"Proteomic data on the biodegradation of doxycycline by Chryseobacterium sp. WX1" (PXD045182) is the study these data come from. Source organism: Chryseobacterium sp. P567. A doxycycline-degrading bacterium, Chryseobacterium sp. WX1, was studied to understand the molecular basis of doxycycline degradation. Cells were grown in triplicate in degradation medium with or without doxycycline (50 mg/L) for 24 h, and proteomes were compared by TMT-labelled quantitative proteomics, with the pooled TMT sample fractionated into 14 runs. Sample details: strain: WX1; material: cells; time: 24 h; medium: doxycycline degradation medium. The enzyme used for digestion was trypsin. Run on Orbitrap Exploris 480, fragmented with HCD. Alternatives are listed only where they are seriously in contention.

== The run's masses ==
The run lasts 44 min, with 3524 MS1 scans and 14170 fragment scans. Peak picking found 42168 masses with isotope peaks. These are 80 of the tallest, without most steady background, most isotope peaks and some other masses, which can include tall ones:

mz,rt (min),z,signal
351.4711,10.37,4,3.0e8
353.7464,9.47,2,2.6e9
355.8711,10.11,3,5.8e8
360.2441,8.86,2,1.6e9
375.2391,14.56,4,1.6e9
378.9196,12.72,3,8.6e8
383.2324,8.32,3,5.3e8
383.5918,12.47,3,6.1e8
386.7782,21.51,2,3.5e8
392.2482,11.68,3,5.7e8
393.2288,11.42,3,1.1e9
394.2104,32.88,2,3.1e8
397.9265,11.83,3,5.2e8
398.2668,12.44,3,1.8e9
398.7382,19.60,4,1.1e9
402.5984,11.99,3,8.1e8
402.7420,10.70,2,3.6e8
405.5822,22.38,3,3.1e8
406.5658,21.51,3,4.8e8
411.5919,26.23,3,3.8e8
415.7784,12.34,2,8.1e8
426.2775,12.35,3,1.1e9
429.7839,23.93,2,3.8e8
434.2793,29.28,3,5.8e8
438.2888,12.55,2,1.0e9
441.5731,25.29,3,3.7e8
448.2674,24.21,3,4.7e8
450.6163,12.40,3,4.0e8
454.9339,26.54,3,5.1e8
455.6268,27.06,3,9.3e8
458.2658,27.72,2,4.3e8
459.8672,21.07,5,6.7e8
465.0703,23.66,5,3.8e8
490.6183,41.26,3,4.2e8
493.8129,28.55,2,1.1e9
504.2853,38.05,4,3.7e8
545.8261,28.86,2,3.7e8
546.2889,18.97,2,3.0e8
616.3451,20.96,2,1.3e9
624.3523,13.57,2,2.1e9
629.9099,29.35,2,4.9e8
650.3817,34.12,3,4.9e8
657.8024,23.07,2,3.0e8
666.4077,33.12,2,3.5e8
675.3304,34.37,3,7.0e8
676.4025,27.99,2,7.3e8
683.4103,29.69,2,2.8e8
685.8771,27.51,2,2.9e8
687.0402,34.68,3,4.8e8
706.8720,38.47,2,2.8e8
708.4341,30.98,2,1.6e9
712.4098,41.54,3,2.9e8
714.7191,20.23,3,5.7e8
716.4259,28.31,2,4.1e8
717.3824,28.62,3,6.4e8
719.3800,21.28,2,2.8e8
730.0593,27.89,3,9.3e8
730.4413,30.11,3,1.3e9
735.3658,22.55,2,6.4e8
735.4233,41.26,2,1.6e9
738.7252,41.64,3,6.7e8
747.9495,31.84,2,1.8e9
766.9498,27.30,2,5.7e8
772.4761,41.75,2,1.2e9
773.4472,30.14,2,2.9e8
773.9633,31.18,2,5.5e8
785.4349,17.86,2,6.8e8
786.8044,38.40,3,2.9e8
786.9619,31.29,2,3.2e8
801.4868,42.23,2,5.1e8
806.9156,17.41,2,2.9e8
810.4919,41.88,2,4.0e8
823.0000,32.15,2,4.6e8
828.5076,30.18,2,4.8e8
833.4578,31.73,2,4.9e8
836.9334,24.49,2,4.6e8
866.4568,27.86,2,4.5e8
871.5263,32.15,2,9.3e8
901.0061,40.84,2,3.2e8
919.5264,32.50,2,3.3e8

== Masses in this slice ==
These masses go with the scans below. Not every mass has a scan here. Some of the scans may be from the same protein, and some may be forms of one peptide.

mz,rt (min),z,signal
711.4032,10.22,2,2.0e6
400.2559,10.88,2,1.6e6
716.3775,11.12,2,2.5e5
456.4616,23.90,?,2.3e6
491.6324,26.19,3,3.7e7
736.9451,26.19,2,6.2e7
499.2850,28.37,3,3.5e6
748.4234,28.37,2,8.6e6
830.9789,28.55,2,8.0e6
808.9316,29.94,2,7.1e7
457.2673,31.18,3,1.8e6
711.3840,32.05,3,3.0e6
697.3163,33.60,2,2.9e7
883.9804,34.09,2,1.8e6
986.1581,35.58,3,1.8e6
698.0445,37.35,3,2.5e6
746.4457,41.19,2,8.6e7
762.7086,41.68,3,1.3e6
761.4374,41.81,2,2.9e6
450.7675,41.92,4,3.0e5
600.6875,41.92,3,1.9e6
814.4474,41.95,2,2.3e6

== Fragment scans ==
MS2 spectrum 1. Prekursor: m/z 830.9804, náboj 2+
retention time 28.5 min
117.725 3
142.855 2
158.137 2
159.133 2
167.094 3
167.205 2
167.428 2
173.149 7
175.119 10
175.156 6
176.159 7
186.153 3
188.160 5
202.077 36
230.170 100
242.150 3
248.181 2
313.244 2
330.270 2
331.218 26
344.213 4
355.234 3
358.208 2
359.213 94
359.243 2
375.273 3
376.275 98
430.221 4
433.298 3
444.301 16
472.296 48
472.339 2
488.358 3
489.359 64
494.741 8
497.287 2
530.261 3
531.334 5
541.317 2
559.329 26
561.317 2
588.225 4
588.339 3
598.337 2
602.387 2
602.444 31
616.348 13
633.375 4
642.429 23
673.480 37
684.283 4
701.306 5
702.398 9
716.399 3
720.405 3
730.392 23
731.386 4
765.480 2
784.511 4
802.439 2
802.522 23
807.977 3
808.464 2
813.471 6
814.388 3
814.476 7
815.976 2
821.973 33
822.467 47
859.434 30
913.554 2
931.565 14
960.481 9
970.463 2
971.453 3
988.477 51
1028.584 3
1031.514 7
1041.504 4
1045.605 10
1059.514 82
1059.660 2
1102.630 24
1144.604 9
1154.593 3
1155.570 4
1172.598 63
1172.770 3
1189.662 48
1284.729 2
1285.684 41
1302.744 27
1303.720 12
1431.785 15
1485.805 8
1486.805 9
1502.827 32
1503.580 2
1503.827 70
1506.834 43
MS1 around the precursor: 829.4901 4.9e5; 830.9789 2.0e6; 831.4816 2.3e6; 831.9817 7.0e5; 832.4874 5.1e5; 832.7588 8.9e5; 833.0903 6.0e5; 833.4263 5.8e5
Fragment ions: none
Candidate sequences: unassigned

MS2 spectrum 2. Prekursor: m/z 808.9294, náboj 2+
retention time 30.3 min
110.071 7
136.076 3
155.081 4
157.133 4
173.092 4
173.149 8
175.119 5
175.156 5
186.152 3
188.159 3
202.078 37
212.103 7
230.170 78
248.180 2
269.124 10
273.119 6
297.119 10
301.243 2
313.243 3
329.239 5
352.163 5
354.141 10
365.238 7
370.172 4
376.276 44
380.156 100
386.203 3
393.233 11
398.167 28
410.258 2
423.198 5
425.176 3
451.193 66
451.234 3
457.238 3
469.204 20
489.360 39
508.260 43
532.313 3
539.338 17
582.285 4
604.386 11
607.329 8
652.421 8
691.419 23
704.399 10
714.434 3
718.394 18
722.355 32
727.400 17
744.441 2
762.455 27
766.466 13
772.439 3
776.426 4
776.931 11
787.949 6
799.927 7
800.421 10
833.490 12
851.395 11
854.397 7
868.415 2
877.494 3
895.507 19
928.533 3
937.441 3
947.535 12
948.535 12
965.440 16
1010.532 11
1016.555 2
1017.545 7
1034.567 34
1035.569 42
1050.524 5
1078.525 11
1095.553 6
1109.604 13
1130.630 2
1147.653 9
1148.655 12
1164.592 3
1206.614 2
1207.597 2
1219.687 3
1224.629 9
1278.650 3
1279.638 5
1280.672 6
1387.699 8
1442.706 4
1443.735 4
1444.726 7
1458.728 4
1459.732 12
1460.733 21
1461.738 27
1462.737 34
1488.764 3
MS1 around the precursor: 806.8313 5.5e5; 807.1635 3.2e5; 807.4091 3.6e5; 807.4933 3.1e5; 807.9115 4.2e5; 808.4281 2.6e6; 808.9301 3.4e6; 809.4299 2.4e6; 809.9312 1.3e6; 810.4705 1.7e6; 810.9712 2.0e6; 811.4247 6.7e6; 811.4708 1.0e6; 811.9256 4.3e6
Fragment ions: y2 +K[TMT6plex]Y 539.338 | y3 +I 652.421 | y4 +N 766.466 | y5 +E 895.507 | y6 +D 1010.532 | y7 +V 1109.604 | y8 +D 1224.629 | b1 +[TMT6plex]-Y 393.233 | b2 +D 508.260 | b3 +V 607.329 | b4 +D 722.355 | b5 +E 851.395 | b6 +N 965.440 | b7 +I 1078.525 | b8 2+ +K[TMT6plex] 718.394 | y5-H2O 877.494 | y8-H2O 1206.614 | y8-NH3 1207.597 | a1 365.238 | a6 937.441 | a7 1050.524 | parent-H2O 2+ 799.927 | parent-NH3 2+ 800.421 | int(ENIK[TMT6plex]) 714.434 | Y immonium 136.076 | cleaved tag 230.170
Candidate sequences:
1. [TMT6plex]-YDVDENIK[TMT6plex]Y (65%)
2. [TMT6plex]-YDVDENLK[TMT6plex]Y (35%)
I/L variants: identical fragment masses.
From: DinB family protein (EU348_09760, A0A411DM56, Chryseobacterium indologenes)

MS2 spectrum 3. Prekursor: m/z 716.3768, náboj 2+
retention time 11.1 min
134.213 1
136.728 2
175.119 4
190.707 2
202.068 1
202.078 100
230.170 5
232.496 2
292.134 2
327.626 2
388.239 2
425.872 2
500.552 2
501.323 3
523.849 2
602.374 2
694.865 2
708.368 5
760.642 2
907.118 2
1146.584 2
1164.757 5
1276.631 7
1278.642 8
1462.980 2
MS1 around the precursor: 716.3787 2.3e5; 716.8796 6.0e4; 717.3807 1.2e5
Fragment ions: none
Candidate sequences: unassigned

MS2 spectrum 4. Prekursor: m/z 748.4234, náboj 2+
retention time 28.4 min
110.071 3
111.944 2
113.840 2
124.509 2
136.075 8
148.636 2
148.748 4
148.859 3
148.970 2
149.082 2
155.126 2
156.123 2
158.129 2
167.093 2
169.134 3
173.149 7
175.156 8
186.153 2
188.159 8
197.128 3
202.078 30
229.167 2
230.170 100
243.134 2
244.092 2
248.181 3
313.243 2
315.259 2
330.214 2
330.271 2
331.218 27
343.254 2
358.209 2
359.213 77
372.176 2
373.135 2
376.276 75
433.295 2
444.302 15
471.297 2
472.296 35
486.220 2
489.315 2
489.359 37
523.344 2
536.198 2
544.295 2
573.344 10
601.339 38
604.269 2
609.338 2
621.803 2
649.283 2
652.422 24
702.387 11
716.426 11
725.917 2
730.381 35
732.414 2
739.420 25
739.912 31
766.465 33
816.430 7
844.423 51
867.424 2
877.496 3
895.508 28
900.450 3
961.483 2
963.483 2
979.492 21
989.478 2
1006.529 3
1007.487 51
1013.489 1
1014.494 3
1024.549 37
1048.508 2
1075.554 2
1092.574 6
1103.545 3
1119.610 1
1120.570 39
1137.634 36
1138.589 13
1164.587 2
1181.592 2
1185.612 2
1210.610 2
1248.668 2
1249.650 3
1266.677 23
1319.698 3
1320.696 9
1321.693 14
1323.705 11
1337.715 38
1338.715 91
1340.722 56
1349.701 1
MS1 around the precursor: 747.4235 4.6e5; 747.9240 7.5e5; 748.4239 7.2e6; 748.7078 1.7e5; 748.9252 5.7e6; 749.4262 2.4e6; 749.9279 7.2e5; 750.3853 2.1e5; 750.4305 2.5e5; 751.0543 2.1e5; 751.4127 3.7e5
Fragment ions: y1 +K[TMT6plex] 376.276 | y2 +L 489.359 | y3 +Y 652.422 | y4 +N 766.465 | y5 +E 895.508 | y6 +E 1024.549 | y7 +I 1137.634 | b1 +[TMT6plex]-E 359.213 | b2 +I 472.296 | b3 +E 601.339 | b4 +E 730.381 | b5 +N 844.423 | b6 +Y 1007.487 | b7 +L 1120.570 | y5-H2O 877.496 | b6-H2O 989.478 | b7-NH3 1103.545 | a1 331.218 | a2 444.302 | a3 573.344 | a4 702.387 | a5 816.430 | a6 979.492 | a7 1092.574 | parent-H2O 2+ 739.420 | parent-NH3 2+ 739.912 | int(IE) 243.134 | int(EN) 244.092 | int(IEE) 372.176 | int(EEN) 373.135 | int(IEEN) 486.220 | int(EENY) 536.198 | Y immonium 136.075 | cleaved tag 230.170
Candidate sequences:
1. [TMT6plex]-EIEENYLK[TMT6plex] (98%)
From: SMC family ATPase (EU348_13925, A0A411DPD4, Chryseobacterium indologenes)

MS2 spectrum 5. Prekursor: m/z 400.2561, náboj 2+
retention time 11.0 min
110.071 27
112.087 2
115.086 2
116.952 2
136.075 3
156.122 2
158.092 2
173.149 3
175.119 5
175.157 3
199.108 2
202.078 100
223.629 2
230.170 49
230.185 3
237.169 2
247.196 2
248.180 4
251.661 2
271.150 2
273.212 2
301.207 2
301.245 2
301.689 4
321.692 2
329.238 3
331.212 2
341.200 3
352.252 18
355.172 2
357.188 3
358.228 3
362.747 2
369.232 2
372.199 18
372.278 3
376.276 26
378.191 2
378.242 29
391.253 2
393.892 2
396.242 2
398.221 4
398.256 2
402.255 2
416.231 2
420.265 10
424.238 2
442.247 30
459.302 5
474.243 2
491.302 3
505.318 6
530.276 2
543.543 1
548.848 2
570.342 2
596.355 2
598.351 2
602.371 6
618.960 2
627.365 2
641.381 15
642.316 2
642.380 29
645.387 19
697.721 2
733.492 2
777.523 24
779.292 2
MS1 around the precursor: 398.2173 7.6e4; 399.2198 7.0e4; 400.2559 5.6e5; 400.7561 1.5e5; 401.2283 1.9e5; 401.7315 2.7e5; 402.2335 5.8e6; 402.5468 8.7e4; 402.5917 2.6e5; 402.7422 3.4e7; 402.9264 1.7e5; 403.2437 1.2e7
Fragment ions: none
Candidate sequences: no confident match

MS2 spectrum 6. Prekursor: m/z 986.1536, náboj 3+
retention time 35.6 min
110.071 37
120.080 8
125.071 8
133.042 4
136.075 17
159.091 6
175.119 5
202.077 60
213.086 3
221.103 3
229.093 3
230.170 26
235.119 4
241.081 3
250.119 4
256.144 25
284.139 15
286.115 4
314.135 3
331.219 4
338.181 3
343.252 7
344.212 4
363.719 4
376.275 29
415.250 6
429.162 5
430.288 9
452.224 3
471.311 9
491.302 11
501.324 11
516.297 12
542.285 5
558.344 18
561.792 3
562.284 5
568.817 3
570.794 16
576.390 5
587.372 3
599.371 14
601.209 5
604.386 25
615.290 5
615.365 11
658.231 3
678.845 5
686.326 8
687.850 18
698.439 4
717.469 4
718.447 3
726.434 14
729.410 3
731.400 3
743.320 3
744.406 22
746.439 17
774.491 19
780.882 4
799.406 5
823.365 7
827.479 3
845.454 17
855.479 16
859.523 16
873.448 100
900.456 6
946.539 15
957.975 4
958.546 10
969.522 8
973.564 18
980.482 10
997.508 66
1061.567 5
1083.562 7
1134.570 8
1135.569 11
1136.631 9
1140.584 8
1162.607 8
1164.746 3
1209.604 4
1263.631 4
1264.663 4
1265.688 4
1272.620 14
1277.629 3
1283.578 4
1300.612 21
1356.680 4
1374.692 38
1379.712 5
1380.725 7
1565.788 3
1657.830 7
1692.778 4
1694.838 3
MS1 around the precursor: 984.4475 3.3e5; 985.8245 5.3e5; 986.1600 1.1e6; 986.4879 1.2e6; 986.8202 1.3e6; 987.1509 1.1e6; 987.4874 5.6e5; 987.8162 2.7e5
Fragment ions: y1 +R 175.119 | y2 +Y 338.181 | y3 +N 452.224 | y4 +Y 615.290 | y5 +A 686.326 | y6 +L 799.406 | y7 +T 900.456 | y8 +P 997.508 | y9 +H 1134.570 | y14 1692.778 | b1 +[TMT6plex]-L 343.252 | b2 +Q 471.311 | b3 +Q 599.371 | b4 +F 746.439 | b5 +L 859.523 | b6 +N 973.564 | b7 +Y 1136.631 | b9 +QD 1379.712 | b14 2+ 980.482 | b4-NH3 729.410 | a4 718.447 | H immonium 110.071 | F immonium 120.080 | Y immonium 136.075 | cleaved tag 230.170 | y9 13C 1135.569 | b9 13C 1380.725
Candidate sequences:
1. [TMT6plex]-LQQFLNYQDGQEQ[Deamidated]HPTLAYNYR (55%)
2. [TMT6plex]-LQQFLNYQDGQEQHPTLAYNYR picked at isotope +1 (25%)
3. [TMT6plex]-LQQFLNYQDGQ[Deamidated]EQHPTLAYNYR (15%)
From: 3,4-dihydroxy-2-butanone 4-phosphate synthase (ribB, A0A411DK72, Chryseobacterium indologenes)

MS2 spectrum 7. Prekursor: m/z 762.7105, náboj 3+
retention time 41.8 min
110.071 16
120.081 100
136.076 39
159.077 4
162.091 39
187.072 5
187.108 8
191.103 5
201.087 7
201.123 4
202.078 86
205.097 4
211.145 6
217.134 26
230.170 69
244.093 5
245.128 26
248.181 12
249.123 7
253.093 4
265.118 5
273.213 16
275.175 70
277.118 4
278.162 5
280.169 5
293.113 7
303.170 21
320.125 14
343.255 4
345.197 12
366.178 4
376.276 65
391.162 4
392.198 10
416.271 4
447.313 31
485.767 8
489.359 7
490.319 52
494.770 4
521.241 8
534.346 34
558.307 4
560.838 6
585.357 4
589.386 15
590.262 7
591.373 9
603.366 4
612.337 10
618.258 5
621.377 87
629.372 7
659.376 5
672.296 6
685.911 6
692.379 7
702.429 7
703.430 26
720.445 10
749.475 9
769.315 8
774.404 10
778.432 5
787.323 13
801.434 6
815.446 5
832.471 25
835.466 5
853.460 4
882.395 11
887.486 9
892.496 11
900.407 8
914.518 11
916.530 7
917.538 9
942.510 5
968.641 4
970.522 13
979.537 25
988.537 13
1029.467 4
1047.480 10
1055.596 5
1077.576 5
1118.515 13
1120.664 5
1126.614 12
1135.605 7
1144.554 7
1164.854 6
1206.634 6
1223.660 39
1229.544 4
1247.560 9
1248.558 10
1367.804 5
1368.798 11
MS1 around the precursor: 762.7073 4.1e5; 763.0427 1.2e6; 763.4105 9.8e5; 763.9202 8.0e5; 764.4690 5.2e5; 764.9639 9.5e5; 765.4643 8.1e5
Fragment ions: y1 +K[TMT6plex] 376.276 | y2 +A 447.313 | y3 +S 534.346 | y4 +S 621.377 | y5 +V 720.445 | y6 +D 835.466 | y7 +G 892.496 | b2 +EY 293.113 | b5 +ELH 672.296 | b6 +D 787.323 | b7 +L 900.407 | b8 +F 1047.480 | b9 +A 1118.515 | b10 +E 1247.560 | y4-H2O 603.366 | y5-H2O 702.429 | b6-H2O 769.315 | b7-H2O 882.395 | b8-H2O 1029.467 | b10-H2O 1229.544 | a2 265.118 | int(FGD) 320.125 | int(LHD) 366.178 | H immonium 110.071 | F immonium 120.081 | Y immonium 136.076 | cleaved tag 230.170 | b10 13C 1248.558
Candidate sequences:
1. EYELHDLFAEFGDVSSAK[TMT6plex] (99%)
From: RNA-binding protein (EU348_21585, A0A411DTJ1, Chryseobacterium indologenes)

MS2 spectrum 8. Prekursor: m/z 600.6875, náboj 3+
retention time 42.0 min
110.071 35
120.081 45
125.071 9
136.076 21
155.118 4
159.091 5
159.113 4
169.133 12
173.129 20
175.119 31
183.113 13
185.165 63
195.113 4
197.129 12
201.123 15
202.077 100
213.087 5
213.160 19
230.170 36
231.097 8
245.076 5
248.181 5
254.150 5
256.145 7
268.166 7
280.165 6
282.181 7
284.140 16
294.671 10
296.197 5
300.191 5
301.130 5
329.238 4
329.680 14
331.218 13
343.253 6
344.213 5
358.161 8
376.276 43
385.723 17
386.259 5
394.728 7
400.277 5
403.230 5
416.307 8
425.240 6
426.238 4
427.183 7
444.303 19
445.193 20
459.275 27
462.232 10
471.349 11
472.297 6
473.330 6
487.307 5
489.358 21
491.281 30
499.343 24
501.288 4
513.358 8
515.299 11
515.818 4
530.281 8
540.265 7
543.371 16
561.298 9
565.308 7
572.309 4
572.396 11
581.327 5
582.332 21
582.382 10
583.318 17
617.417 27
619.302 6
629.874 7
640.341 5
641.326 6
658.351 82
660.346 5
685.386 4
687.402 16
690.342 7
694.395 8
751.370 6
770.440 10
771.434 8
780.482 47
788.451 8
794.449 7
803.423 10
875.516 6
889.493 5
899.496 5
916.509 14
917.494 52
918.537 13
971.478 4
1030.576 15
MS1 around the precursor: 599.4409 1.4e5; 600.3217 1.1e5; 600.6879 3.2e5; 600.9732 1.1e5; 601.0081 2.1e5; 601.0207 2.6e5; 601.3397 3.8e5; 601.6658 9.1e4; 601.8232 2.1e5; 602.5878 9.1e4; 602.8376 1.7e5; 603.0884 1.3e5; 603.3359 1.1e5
Fragment ions: y1 +K[TMT6plex] 376.276 | y2 +L 489.358 | y3 +Q 617.417 | y4 +Y 780.482 | y5 2+ +H 459.275 | y6 2+ +I 515.818 | y8 2+ +DL 629.874 | y9 2+ +E 694.395 | y11 2+ +SI 794.449 | b2 +IV 213.160 | b3 +S 300.191 | y2-H2O 471.349 | y9-H2O 2+ 685.386 | b3-H2O 282.181 | b10-H2O 2+ 583.318 | a2 185.165 | int(IED) 358.161 | int(SIED) 445.193 | H immonium 110.071 | Y immonium 136.076 | cleaved tag 230.170
Candidate sequences:
1. IVSIEDLIHYQLK[TMT6plex] (99%)
From: 3,4-dihydroxy-2-butanone 4-phosphate synthase (ribB, A0A411DK72, Chryseobacterium indologenes)

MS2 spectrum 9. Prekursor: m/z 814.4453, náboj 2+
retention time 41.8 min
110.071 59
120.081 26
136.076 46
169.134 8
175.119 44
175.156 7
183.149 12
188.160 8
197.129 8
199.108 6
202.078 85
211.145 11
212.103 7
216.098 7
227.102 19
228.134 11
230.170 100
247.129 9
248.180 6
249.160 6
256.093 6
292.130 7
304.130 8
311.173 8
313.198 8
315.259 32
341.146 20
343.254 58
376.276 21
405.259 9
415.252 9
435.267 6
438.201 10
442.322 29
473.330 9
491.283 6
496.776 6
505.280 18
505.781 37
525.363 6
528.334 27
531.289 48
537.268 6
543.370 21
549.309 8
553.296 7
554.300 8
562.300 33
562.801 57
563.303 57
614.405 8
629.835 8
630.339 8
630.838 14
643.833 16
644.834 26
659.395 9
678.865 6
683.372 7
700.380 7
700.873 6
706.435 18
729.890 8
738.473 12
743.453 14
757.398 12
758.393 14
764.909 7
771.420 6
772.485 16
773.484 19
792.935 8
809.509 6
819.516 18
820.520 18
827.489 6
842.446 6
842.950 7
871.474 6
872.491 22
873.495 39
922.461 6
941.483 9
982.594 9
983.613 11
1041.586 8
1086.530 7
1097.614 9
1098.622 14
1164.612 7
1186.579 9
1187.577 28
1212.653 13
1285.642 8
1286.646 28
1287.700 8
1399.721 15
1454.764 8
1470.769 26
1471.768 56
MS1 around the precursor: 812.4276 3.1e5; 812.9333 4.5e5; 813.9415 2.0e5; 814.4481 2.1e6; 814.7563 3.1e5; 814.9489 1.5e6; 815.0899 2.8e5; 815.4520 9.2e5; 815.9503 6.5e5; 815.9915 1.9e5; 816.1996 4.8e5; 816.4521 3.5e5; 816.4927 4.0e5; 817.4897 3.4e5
Fragment ions: y1 +R 175.119 | y4 +NLE 531.289 | y7 +LYD 922.461 | y9 +TY 1186.579 | y10 +V 1285.642 | b1 +[TMT6plex]-L 343.254 | b2 +V 442.322 | b3 +T 543.370 | b4 +Y 706.435 | b5 +L 819.516 | b7 +YD 1097.614 | b3-H2O 525.363 | a1 315.259 | Y immonium 136.076 | cleaved tag 230.170 | b5 13C 820.520
Candidate sequences:
1. [TMT6plex]-LVTYLYDNLER (99%)
From: Spore protein YkvP/CgeB glycosyl transferase-like domain-containing protein (EU348_01750, A0A411DHW5, Chryseobacterium indologenes)

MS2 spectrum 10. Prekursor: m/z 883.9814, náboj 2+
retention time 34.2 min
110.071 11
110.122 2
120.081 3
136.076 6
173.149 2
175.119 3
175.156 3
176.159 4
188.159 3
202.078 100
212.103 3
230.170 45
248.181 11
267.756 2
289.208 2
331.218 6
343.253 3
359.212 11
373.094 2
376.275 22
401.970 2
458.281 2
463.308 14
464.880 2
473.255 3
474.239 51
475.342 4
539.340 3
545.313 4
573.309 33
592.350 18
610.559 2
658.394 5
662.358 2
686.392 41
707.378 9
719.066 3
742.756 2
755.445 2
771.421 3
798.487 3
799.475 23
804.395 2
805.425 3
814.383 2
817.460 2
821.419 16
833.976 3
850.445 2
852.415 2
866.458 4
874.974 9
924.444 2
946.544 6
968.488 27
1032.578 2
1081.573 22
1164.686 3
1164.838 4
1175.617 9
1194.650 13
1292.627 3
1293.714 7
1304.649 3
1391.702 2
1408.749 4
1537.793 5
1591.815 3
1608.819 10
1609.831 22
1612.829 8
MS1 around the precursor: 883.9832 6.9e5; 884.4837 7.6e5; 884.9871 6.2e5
Fragment ions: y1 +K[TMT6plex] 376.275 | y2 +S 463.308 | y3 +E 592.350 | y4 +D 707.378 | y5 +N 821.419 | y6 +F 968.488 | y7 +I 1081.573 | y8 +I 1194.650 | y9 +V 1293.714 | y10 +D 1408.749 | b1 +[TMT6plex]-E 359.212 | b2 +D 474.239 | b3 +V 573.309 | b4 +I 686.392 | b5 +I 799.475 | b6 +F 946.544 | b8 +ND 1175.617 | b9 +E 1304.649 | y5-NH3 804.395 | a1 331.218 | a3 545.313 | a4 658.394 | parent-H2O 2+ 874.974 | F immonium 120.081 | cleaved tag 230.170
Candidate sequences:
1. [TMT6plex]-EDVIIFNDESK[TMT6plex] (99%)
From: LURP-one-related family protein (CRDW_35630, A0A1N7QPM2, Chryseobacterium gambrini)

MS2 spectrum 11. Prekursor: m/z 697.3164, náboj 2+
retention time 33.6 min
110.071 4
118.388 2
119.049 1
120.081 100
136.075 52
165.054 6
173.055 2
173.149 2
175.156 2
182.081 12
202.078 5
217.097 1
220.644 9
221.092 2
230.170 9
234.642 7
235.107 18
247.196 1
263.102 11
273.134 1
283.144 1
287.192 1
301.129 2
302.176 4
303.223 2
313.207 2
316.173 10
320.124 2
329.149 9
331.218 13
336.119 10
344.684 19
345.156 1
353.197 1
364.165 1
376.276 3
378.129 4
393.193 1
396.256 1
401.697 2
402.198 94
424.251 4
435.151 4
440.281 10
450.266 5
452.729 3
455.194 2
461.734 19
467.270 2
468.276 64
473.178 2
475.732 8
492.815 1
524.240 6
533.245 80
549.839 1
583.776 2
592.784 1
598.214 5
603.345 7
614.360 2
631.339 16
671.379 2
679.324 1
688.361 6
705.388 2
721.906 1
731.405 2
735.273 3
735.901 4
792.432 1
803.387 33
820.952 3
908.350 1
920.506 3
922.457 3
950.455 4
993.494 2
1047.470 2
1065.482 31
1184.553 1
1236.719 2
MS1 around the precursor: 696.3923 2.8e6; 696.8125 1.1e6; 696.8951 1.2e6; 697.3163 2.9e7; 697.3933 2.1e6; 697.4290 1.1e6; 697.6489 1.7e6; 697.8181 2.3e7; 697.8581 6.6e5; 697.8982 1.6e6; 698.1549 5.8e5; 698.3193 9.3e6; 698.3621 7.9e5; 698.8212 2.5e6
Fragment ions: y1 +Y 182.081 | y2 +F 329.149 | b1 +[TMT6plex]-T 331.218 | b2 +H 468.276 | b3 +Y 631.339 | b4 +G 688.361 | b4 2+ 344.684 | b5 +D 803.387 | b5 2+ 402.198 | b6 +F 950.455 | b6 2+ 475.732 | b7 +D 1065.482 | b7 2+ 533.245 | y7-H2O 908.350 | b2-H2O 450.266 | b5-H2O 2+ 393.193 | b7-H2O 1047.470 | b7-H2O 2+ 524.240 | a1 303.223 | a2 440.281 | a3 603.345 | a6 922.457 | int(GD) 173.055 | int(YG) 221.092 | int(DF-CO) 235.107 | int(DF) 263.102 | int(HY-CO) 273.134 | int(HY) 301.129 | int(GDF) 320.124 | int(YGD) 336.119 | int(DFD) 378.129 | int(GDFD) 435.151 | int(HYGD) 473.178 | H immonium 110.071 | F immonium 120.081 | Y immonium 136.075 | cleaved tag 230.170
Candidate sequences:
1. [TMT6plex]-THYGDFDFY (99%)
From: 3,4-dihydroxy-2-butanone 4-phosphate synthase (ribB, A0A411DK72, Chryseobacterium indologenes)

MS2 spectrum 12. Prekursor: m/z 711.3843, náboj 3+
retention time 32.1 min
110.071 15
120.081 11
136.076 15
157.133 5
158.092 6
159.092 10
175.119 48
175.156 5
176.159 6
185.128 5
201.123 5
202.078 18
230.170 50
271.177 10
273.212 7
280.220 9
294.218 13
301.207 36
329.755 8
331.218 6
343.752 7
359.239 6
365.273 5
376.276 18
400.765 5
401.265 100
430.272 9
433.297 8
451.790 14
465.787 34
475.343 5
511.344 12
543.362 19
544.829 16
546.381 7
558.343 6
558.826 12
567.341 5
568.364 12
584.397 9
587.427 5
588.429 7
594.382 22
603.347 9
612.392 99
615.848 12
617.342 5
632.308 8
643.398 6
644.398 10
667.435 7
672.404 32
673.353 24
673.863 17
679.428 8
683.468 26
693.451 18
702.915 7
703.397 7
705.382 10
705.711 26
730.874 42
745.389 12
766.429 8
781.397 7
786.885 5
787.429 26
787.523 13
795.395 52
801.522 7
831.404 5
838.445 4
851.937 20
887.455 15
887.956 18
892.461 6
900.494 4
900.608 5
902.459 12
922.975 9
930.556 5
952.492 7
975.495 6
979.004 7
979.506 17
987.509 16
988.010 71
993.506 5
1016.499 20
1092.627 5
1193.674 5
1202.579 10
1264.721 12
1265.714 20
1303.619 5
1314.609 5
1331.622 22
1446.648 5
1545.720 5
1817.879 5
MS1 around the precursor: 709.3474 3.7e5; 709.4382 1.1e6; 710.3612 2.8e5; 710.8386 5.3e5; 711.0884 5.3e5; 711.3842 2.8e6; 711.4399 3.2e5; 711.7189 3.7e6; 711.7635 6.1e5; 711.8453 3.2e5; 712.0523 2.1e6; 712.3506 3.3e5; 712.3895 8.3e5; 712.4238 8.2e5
Fragment ions: y1 +R 175.119 | y3 +AI 359.239 | y4 +A 430.272 | y5 +L 543.362 | y6 +E 672.404 | y7 +D 787.429 | y8 +D 902.459 | y9 +N 1016.499 | y10 +W 1202.579 | y11 +E 1331.622 | y12 +N[Deamidated] 1446.648 | y13 +V 1545.720 | b1 +[TMT6plex]-K[TMT6plex] 587.427 | b1 2+ 294.218 | b2 2+ +V 343.752 | b3 +N[Deamidated] 801.522 | b3 2+ 401.265 | b4 2+ +E 465.787 | b5 2+ +W 558.826 | b6 2+ +N 615.848 | b8 2+ +DD 730.874 | b9 2+ +E 795.395 | b10 2+ +L 851.937 | b11 2+ +A 887.455 | b12 2+ +A 922.975 | y1-NH3 158.092 | y2-NH3 271.177 | b9-NH3 2+ 786.885 | parent-H2O 3+ 705.382 | parent-NH3 3+ 705.711 | int(LA-CO) 157.133 | int(LA) 185.128 | W immonium 159.092 | cleaved tag 230.170 | b11 2+ 13C 887.956
Candidate sequences:
1. [TMT6plex]-K[TMT6plex]VN[Deamidated]EWNDDELAAIR (99%)
From: Small ribosomal subunit protein uS13 (rpsM, A0A0N0IVD8, Chryseobacterium indologenes)

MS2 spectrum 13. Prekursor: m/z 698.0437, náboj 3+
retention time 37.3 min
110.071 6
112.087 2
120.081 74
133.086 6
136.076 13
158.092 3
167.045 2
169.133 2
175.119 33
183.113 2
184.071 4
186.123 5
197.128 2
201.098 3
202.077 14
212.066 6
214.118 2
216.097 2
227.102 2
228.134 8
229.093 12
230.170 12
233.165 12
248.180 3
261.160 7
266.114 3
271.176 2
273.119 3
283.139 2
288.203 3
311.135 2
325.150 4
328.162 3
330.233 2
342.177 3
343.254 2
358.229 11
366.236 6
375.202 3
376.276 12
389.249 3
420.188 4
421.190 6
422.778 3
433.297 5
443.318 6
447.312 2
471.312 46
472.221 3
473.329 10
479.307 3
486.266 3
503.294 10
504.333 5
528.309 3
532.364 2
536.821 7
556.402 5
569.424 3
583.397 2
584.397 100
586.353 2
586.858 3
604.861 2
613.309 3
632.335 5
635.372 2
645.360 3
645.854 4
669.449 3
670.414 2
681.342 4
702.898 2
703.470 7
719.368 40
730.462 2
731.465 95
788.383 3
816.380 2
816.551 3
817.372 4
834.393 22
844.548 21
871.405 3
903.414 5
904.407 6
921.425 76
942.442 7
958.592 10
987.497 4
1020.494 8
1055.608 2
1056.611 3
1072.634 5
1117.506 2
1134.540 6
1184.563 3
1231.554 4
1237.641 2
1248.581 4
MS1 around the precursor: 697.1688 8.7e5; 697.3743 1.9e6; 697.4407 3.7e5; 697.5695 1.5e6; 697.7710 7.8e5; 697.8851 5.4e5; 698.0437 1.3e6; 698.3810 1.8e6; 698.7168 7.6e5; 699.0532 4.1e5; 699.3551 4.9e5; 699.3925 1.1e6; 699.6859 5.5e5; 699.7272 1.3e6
Fragment ions: y1 +R 175.119 | y2 +L 288.203 | y3 +T 389.249 | y4 +N 503.294 | y5 +E 632.335 | y6 +S 719.368 | y7 +N[Deamidated] 834.393 | y8 +S 921.425 | y9 +V 1020.494 | y10 +N 1134.540 | y11 +N 1248.581 | y12 2+ +I 681.342 | b2 +[TMT6plex]-GA 358.229 | b3 +I 471.312 | b4 +I 584.397 | b5 +F 731.465 | b6 +I 844.548 | b7 +N 958.592 | b8 +N 1072.634 | y1-NH3 158.092 | y2-NH3 271.176 | y3-H2O 2+ 186.123 | y4-NH3 486.266 | y7-H2O 816.380 | y7-NH3 817.372 | y8-H2O 903.414 | y8-NH3 904.407 | y10-NH3 1117.506 | y11-NH3 1231.554 | b8-NH3 1055.608 | a2 330.233 | a3 443.318 | a4 556.402 | a5 703.470 | a6 816.551 | int(NN-CO) 201.098 | int(NV) 214.118 | int(NT) 216.097 | int(IN) 228.134 | int(NN) 229.093 | int(IF-CO) 233.165 | int(IF) 261.160 | int(NNV) 328.162 | int(INN) 342.177 | int(FIN) 375.202 | R-NH3 immonium 112.087 | F immonium 120.081 | cleaved tag 230.170 | b8-NH3 13C 1056.611
Candidate sequences:
1. [TMT6plex]-GAIIFINNVSN[Deamidated]SENTLR (99%)
From: 3,4-dihydroxy-2-butanone 4-phosphate synthase (ribB, A0A411DK72, Chryseobacterium indologenes)

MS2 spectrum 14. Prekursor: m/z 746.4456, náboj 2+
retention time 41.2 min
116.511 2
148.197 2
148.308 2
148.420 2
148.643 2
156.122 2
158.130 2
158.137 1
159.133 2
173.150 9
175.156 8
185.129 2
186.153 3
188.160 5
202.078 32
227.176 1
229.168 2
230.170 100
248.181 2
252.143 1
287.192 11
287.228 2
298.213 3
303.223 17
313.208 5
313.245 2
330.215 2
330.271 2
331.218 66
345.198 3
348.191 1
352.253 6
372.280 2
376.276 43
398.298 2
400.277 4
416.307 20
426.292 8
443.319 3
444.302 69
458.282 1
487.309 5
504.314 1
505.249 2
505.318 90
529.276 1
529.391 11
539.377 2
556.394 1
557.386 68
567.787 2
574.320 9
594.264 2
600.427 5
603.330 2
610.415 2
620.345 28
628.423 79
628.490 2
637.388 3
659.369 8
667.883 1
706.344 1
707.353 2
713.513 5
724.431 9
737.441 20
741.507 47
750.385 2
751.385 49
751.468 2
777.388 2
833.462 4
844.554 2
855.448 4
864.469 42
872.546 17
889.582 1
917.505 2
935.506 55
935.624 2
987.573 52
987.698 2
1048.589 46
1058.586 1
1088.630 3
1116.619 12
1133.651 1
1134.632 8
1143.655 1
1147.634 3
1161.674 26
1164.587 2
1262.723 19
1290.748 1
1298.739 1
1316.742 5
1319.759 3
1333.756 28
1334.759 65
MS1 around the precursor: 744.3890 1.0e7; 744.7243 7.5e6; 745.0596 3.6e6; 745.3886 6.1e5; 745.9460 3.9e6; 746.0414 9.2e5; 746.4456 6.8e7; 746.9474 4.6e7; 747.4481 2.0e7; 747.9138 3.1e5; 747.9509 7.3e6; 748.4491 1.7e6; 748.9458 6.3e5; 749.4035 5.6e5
Fragment ions: y1 +K[TMT6plex] 376.276 | y2 +E 505.318 | y3 +D 620.345 | y4 +M 751.385 | y5 +L 864.469 | y6 +A 935.506 | y7 +L 1048.589 | y8 +I 1161.674 | b1 +[TMT6plex]-T 331.218 | b2 +I 444.302 | b3 +L 557.386 | b4 +A 628.423 | b5 +L 741.507 | b6 +M 872.546 | b7 +D 987.573 | b8 +E 1116.619 | y2-H2O 487.309 | y8-H2O 1143.655 | b2-H2O 426.292 | b3-H2O 539.377 | b4-H2O 610.415 | a1 303.223 | a2 416.307 | a3 529.391 | a4 600.427 | a5 713.513 | a6 844.554 | parent-H2O 2+ 737.441 | int(LA) 185.129 | int(IL) 227.176 | int(ILA) 298.213 | cleaved tag 230.170
Candidate sequences:
1. [TMT6plex]-TILALMDEK[TMT6plex] (99%)
From: 3,4-dihydroxy-2-butanone 4-phosphate synthase (ribB, A0A411DK72, Chryseobacterium indologenes)

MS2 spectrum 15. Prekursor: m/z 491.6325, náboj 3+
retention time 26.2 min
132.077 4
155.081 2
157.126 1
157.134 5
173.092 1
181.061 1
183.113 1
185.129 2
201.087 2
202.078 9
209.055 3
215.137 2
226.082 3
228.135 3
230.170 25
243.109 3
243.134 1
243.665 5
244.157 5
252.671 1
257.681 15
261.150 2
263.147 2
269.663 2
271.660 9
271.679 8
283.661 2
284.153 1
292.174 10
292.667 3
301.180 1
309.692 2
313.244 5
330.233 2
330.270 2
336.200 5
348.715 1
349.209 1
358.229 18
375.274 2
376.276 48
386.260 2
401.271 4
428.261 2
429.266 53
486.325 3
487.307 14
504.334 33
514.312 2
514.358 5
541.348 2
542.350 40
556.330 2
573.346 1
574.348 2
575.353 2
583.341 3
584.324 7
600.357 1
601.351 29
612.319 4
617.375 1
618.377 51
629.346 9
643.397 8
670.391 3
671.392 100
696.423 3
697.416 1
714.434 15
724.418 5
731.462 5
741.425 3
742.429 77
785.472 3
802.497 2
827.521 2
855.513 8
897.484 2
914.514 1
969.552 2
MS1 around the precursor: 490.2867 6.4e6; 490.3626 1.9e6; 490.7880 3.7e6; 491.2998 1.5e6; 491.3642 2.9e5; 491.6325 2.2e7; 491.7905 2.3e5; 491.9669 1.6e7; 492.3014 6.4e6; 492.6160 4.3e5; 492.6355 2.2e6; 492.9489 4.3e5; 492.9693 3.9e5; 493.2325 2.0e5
Fragment ions: y1 +K[TMT6plex] 376.276 | y2 +Q 504.334 | y2 2+ 252.671 | y3 +N 618.377 | y3 2+ 309.692 | y4 +L 731.462 | y5 +A 802.497 | b1 +[TMT6plex]-Q 358.229 | b2 +A 429.266 | b3 +I 542.350 | b4 +E 671.392 | b5 +A 742.429 | b6 +L 855.513 | b7 +N 969.552 | y2-H2O 486.325 | y2-NH3 487.307 | y2-NH3 2+ 244.157 | y3-NH3 601.351 | y3-NH3 2+ 301.180 | y4-NH3 714.434 | y5-NH3 785.472 | y6-NH3 914.514 | b5-H2O 724.418 | a1 330.233 | a2 401.271 | a3 514.358 | a4 643.397 | a6 827.521 | int(AI-CO) 157.134 | int(EA-CO) 173.092 | int(AI) 185.129 | int(EA) 201.087 | int(IE-CO) 215.137 | int(LN) 228.135 | int(NQ) 243.109 | int(IE) 243.134 | cleaved tag 230.170
Candidate sequences:
1. [TMT6plex]-QAIEALNQK[TMT6plex] (99%)
From: RNA-binding protein (EU348_21585, A0A411DTJ1, Chryseobacterium indologenes)

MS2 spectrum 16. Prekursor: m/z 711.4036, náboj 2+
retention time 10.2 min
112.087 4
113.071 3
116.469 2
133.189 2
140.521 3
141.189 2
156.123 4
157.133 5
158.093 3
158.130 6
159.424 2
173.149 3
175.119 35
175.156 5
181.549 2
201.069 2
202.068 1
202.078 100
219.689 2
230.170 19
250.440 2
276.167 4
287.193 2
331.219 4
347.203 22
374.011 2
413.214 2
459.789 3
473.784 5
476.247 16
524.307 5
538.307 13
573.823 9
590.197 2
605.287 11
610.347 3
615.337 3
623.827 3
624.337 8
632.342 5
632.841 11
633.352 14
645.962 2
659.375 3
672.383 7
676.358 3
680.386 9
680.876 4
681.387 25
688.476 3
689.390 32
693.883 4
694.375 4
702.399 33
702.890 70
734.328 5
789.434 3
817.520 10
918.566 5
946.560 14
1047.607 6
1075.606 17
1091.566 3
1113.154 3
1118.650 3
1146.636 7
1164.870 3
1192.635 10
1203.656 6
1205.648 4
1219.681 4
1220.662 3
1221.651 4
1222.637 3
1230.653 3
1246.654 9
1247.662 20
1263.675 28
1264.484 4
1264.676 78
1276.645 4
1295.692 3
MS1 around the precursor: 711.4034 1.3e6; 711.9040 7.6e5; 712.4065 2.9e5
Fragment ions: y1 +R 175.119 | y2 +T 276.167 | y4 +AE 476.247 | y5 +E 605.287 | y6 +E 734.328 | b1 +[TMT6plex]-T 331.219 | b2 +K[TMT6plex] 688.476 | b3 +E 817.520 | b4 +E 946.560 | b4 2+ 473.784 | b6 +AE 1146.636 | b6 2+ 573.823 | y1-NH3 158.093 | b7-NH3 1230.653 | b7-H2O 2+ 615.337 | a4 918.566 | a6 1118.650 | parent-H2O 2+ 702.399 | parent-NH3 2+ 702.890 | R-NH3 immonium 112.087 | cleaved tag 230.170
Candidate sequences:
1. [TMT6plex]-TK[TMT6plex]EEAETR (50%)
2. [TMT6plex]-TK[TMT6plex]EEEATR (15%)
Two adjacent residues could be the other way round.
From: Glycosyl hydrolase (AOB46_00450, A0A0N1KTJ5, Chryseobacterium indologenes), if the peptide is right

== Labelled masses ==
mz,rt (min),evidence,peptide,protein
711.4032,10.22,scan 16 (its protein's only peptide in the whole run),[TMT6plex]-TK[TMT6plex]EEAETR (uncertain),"Glycosyl hydrolase (A0A0N1KTJ5), if the peptide is right (rests on one peptide)"
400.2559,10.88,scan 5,unassigned,-
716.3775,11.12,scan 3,unassigned,-
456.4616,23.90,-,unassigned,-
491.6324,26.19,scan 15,[TMT6plex]-QAIEALNQK[TMT6plex],RNA-binding protein (A0A411DTJ1)
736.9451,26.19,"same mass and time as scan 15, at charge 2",[TMT6plex]-QAIEALNQK[TMT6plex],RNA-binding protein (A0A411DTJ1)
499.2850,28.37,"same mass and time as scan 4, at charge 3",[TMT6plex]-EIEENYLK[TMT6plex],SMC family ATPase (A0A411DPD4)
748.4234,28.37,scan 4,[TMT6plex]-EIEENYLK[TMT6plex],SMC family ATPase (A0A411DPD4)
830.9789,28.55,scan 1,unassigned,-
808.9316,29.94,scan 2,[TMT6plex]-YDVDENIK[TMT6plex]Y (I or L uncertain),DinB family protein (A0A411DM56)
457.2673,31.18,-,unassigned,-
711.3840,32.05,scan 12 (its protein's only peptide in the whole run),[TMT6plex]-K[TMT6plex]VN[Deamidated]EWNDDELAAIR,rpsM (rests on one peptide)
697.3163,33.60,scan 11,[TMT6plex]-THYGDFDFY,ribB
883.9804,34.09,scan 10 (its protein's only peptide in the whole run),[TMT6plex]-EDVIIFNDESK[TMT6plex],LURP-one-related family protein (A0A1N7QPM2) (rests on one peptide)
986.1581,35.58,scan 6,[TMT6plex]-LQQFLNYQDGQEQ[Deamidated]HPTLAYNYR (modification uncertain),ribB
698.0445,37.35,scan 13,[TMT6plex]-GAIIFINNVSN[Deamidated]SENTLR,ribB
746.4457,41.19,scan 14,[TMT6plex]-TILALMDEK[TMT6plex],ribB
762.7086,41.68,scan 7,EYELHDLFAEFGDVSSAK[TMT6plex],RNA-binding protein (A0A411DTJ1)
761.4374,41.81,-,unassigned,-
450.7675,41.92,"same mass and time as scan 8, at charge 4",IVSIEDLIHYQLK[TMT6plex],ribB
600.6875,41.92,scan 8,IVSIEDLIHYQLK[TMT6plex],ribB
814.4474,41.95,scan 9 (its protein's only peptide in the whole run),[TMT6plex]-LVTYLYDNLER,Spore protein YkvP/CgeB glycosyl transferase-like domain-containing protein (A0A411DHW5) (rests on one peptide)

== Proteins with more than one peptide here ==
- Scans 6, 8, 11, 13 and 14: 5 peptides of 3,4-dihydroxy-2-butanone 4-phosphate synthase (ribB, A0A411DK72, Chryseobacterium indologenes). These scans cover residues 111-119, 193-205, 220-228, 291-307 and 309-330 of its 373 residues.
- Scans 7 and 15: 2 peptides of RNA-binding protein (EU348_21585, A0A411DTJ1, Chryseobacterium indologenes). These scans cover residues 14-31 and 56-64 of its 116 residues.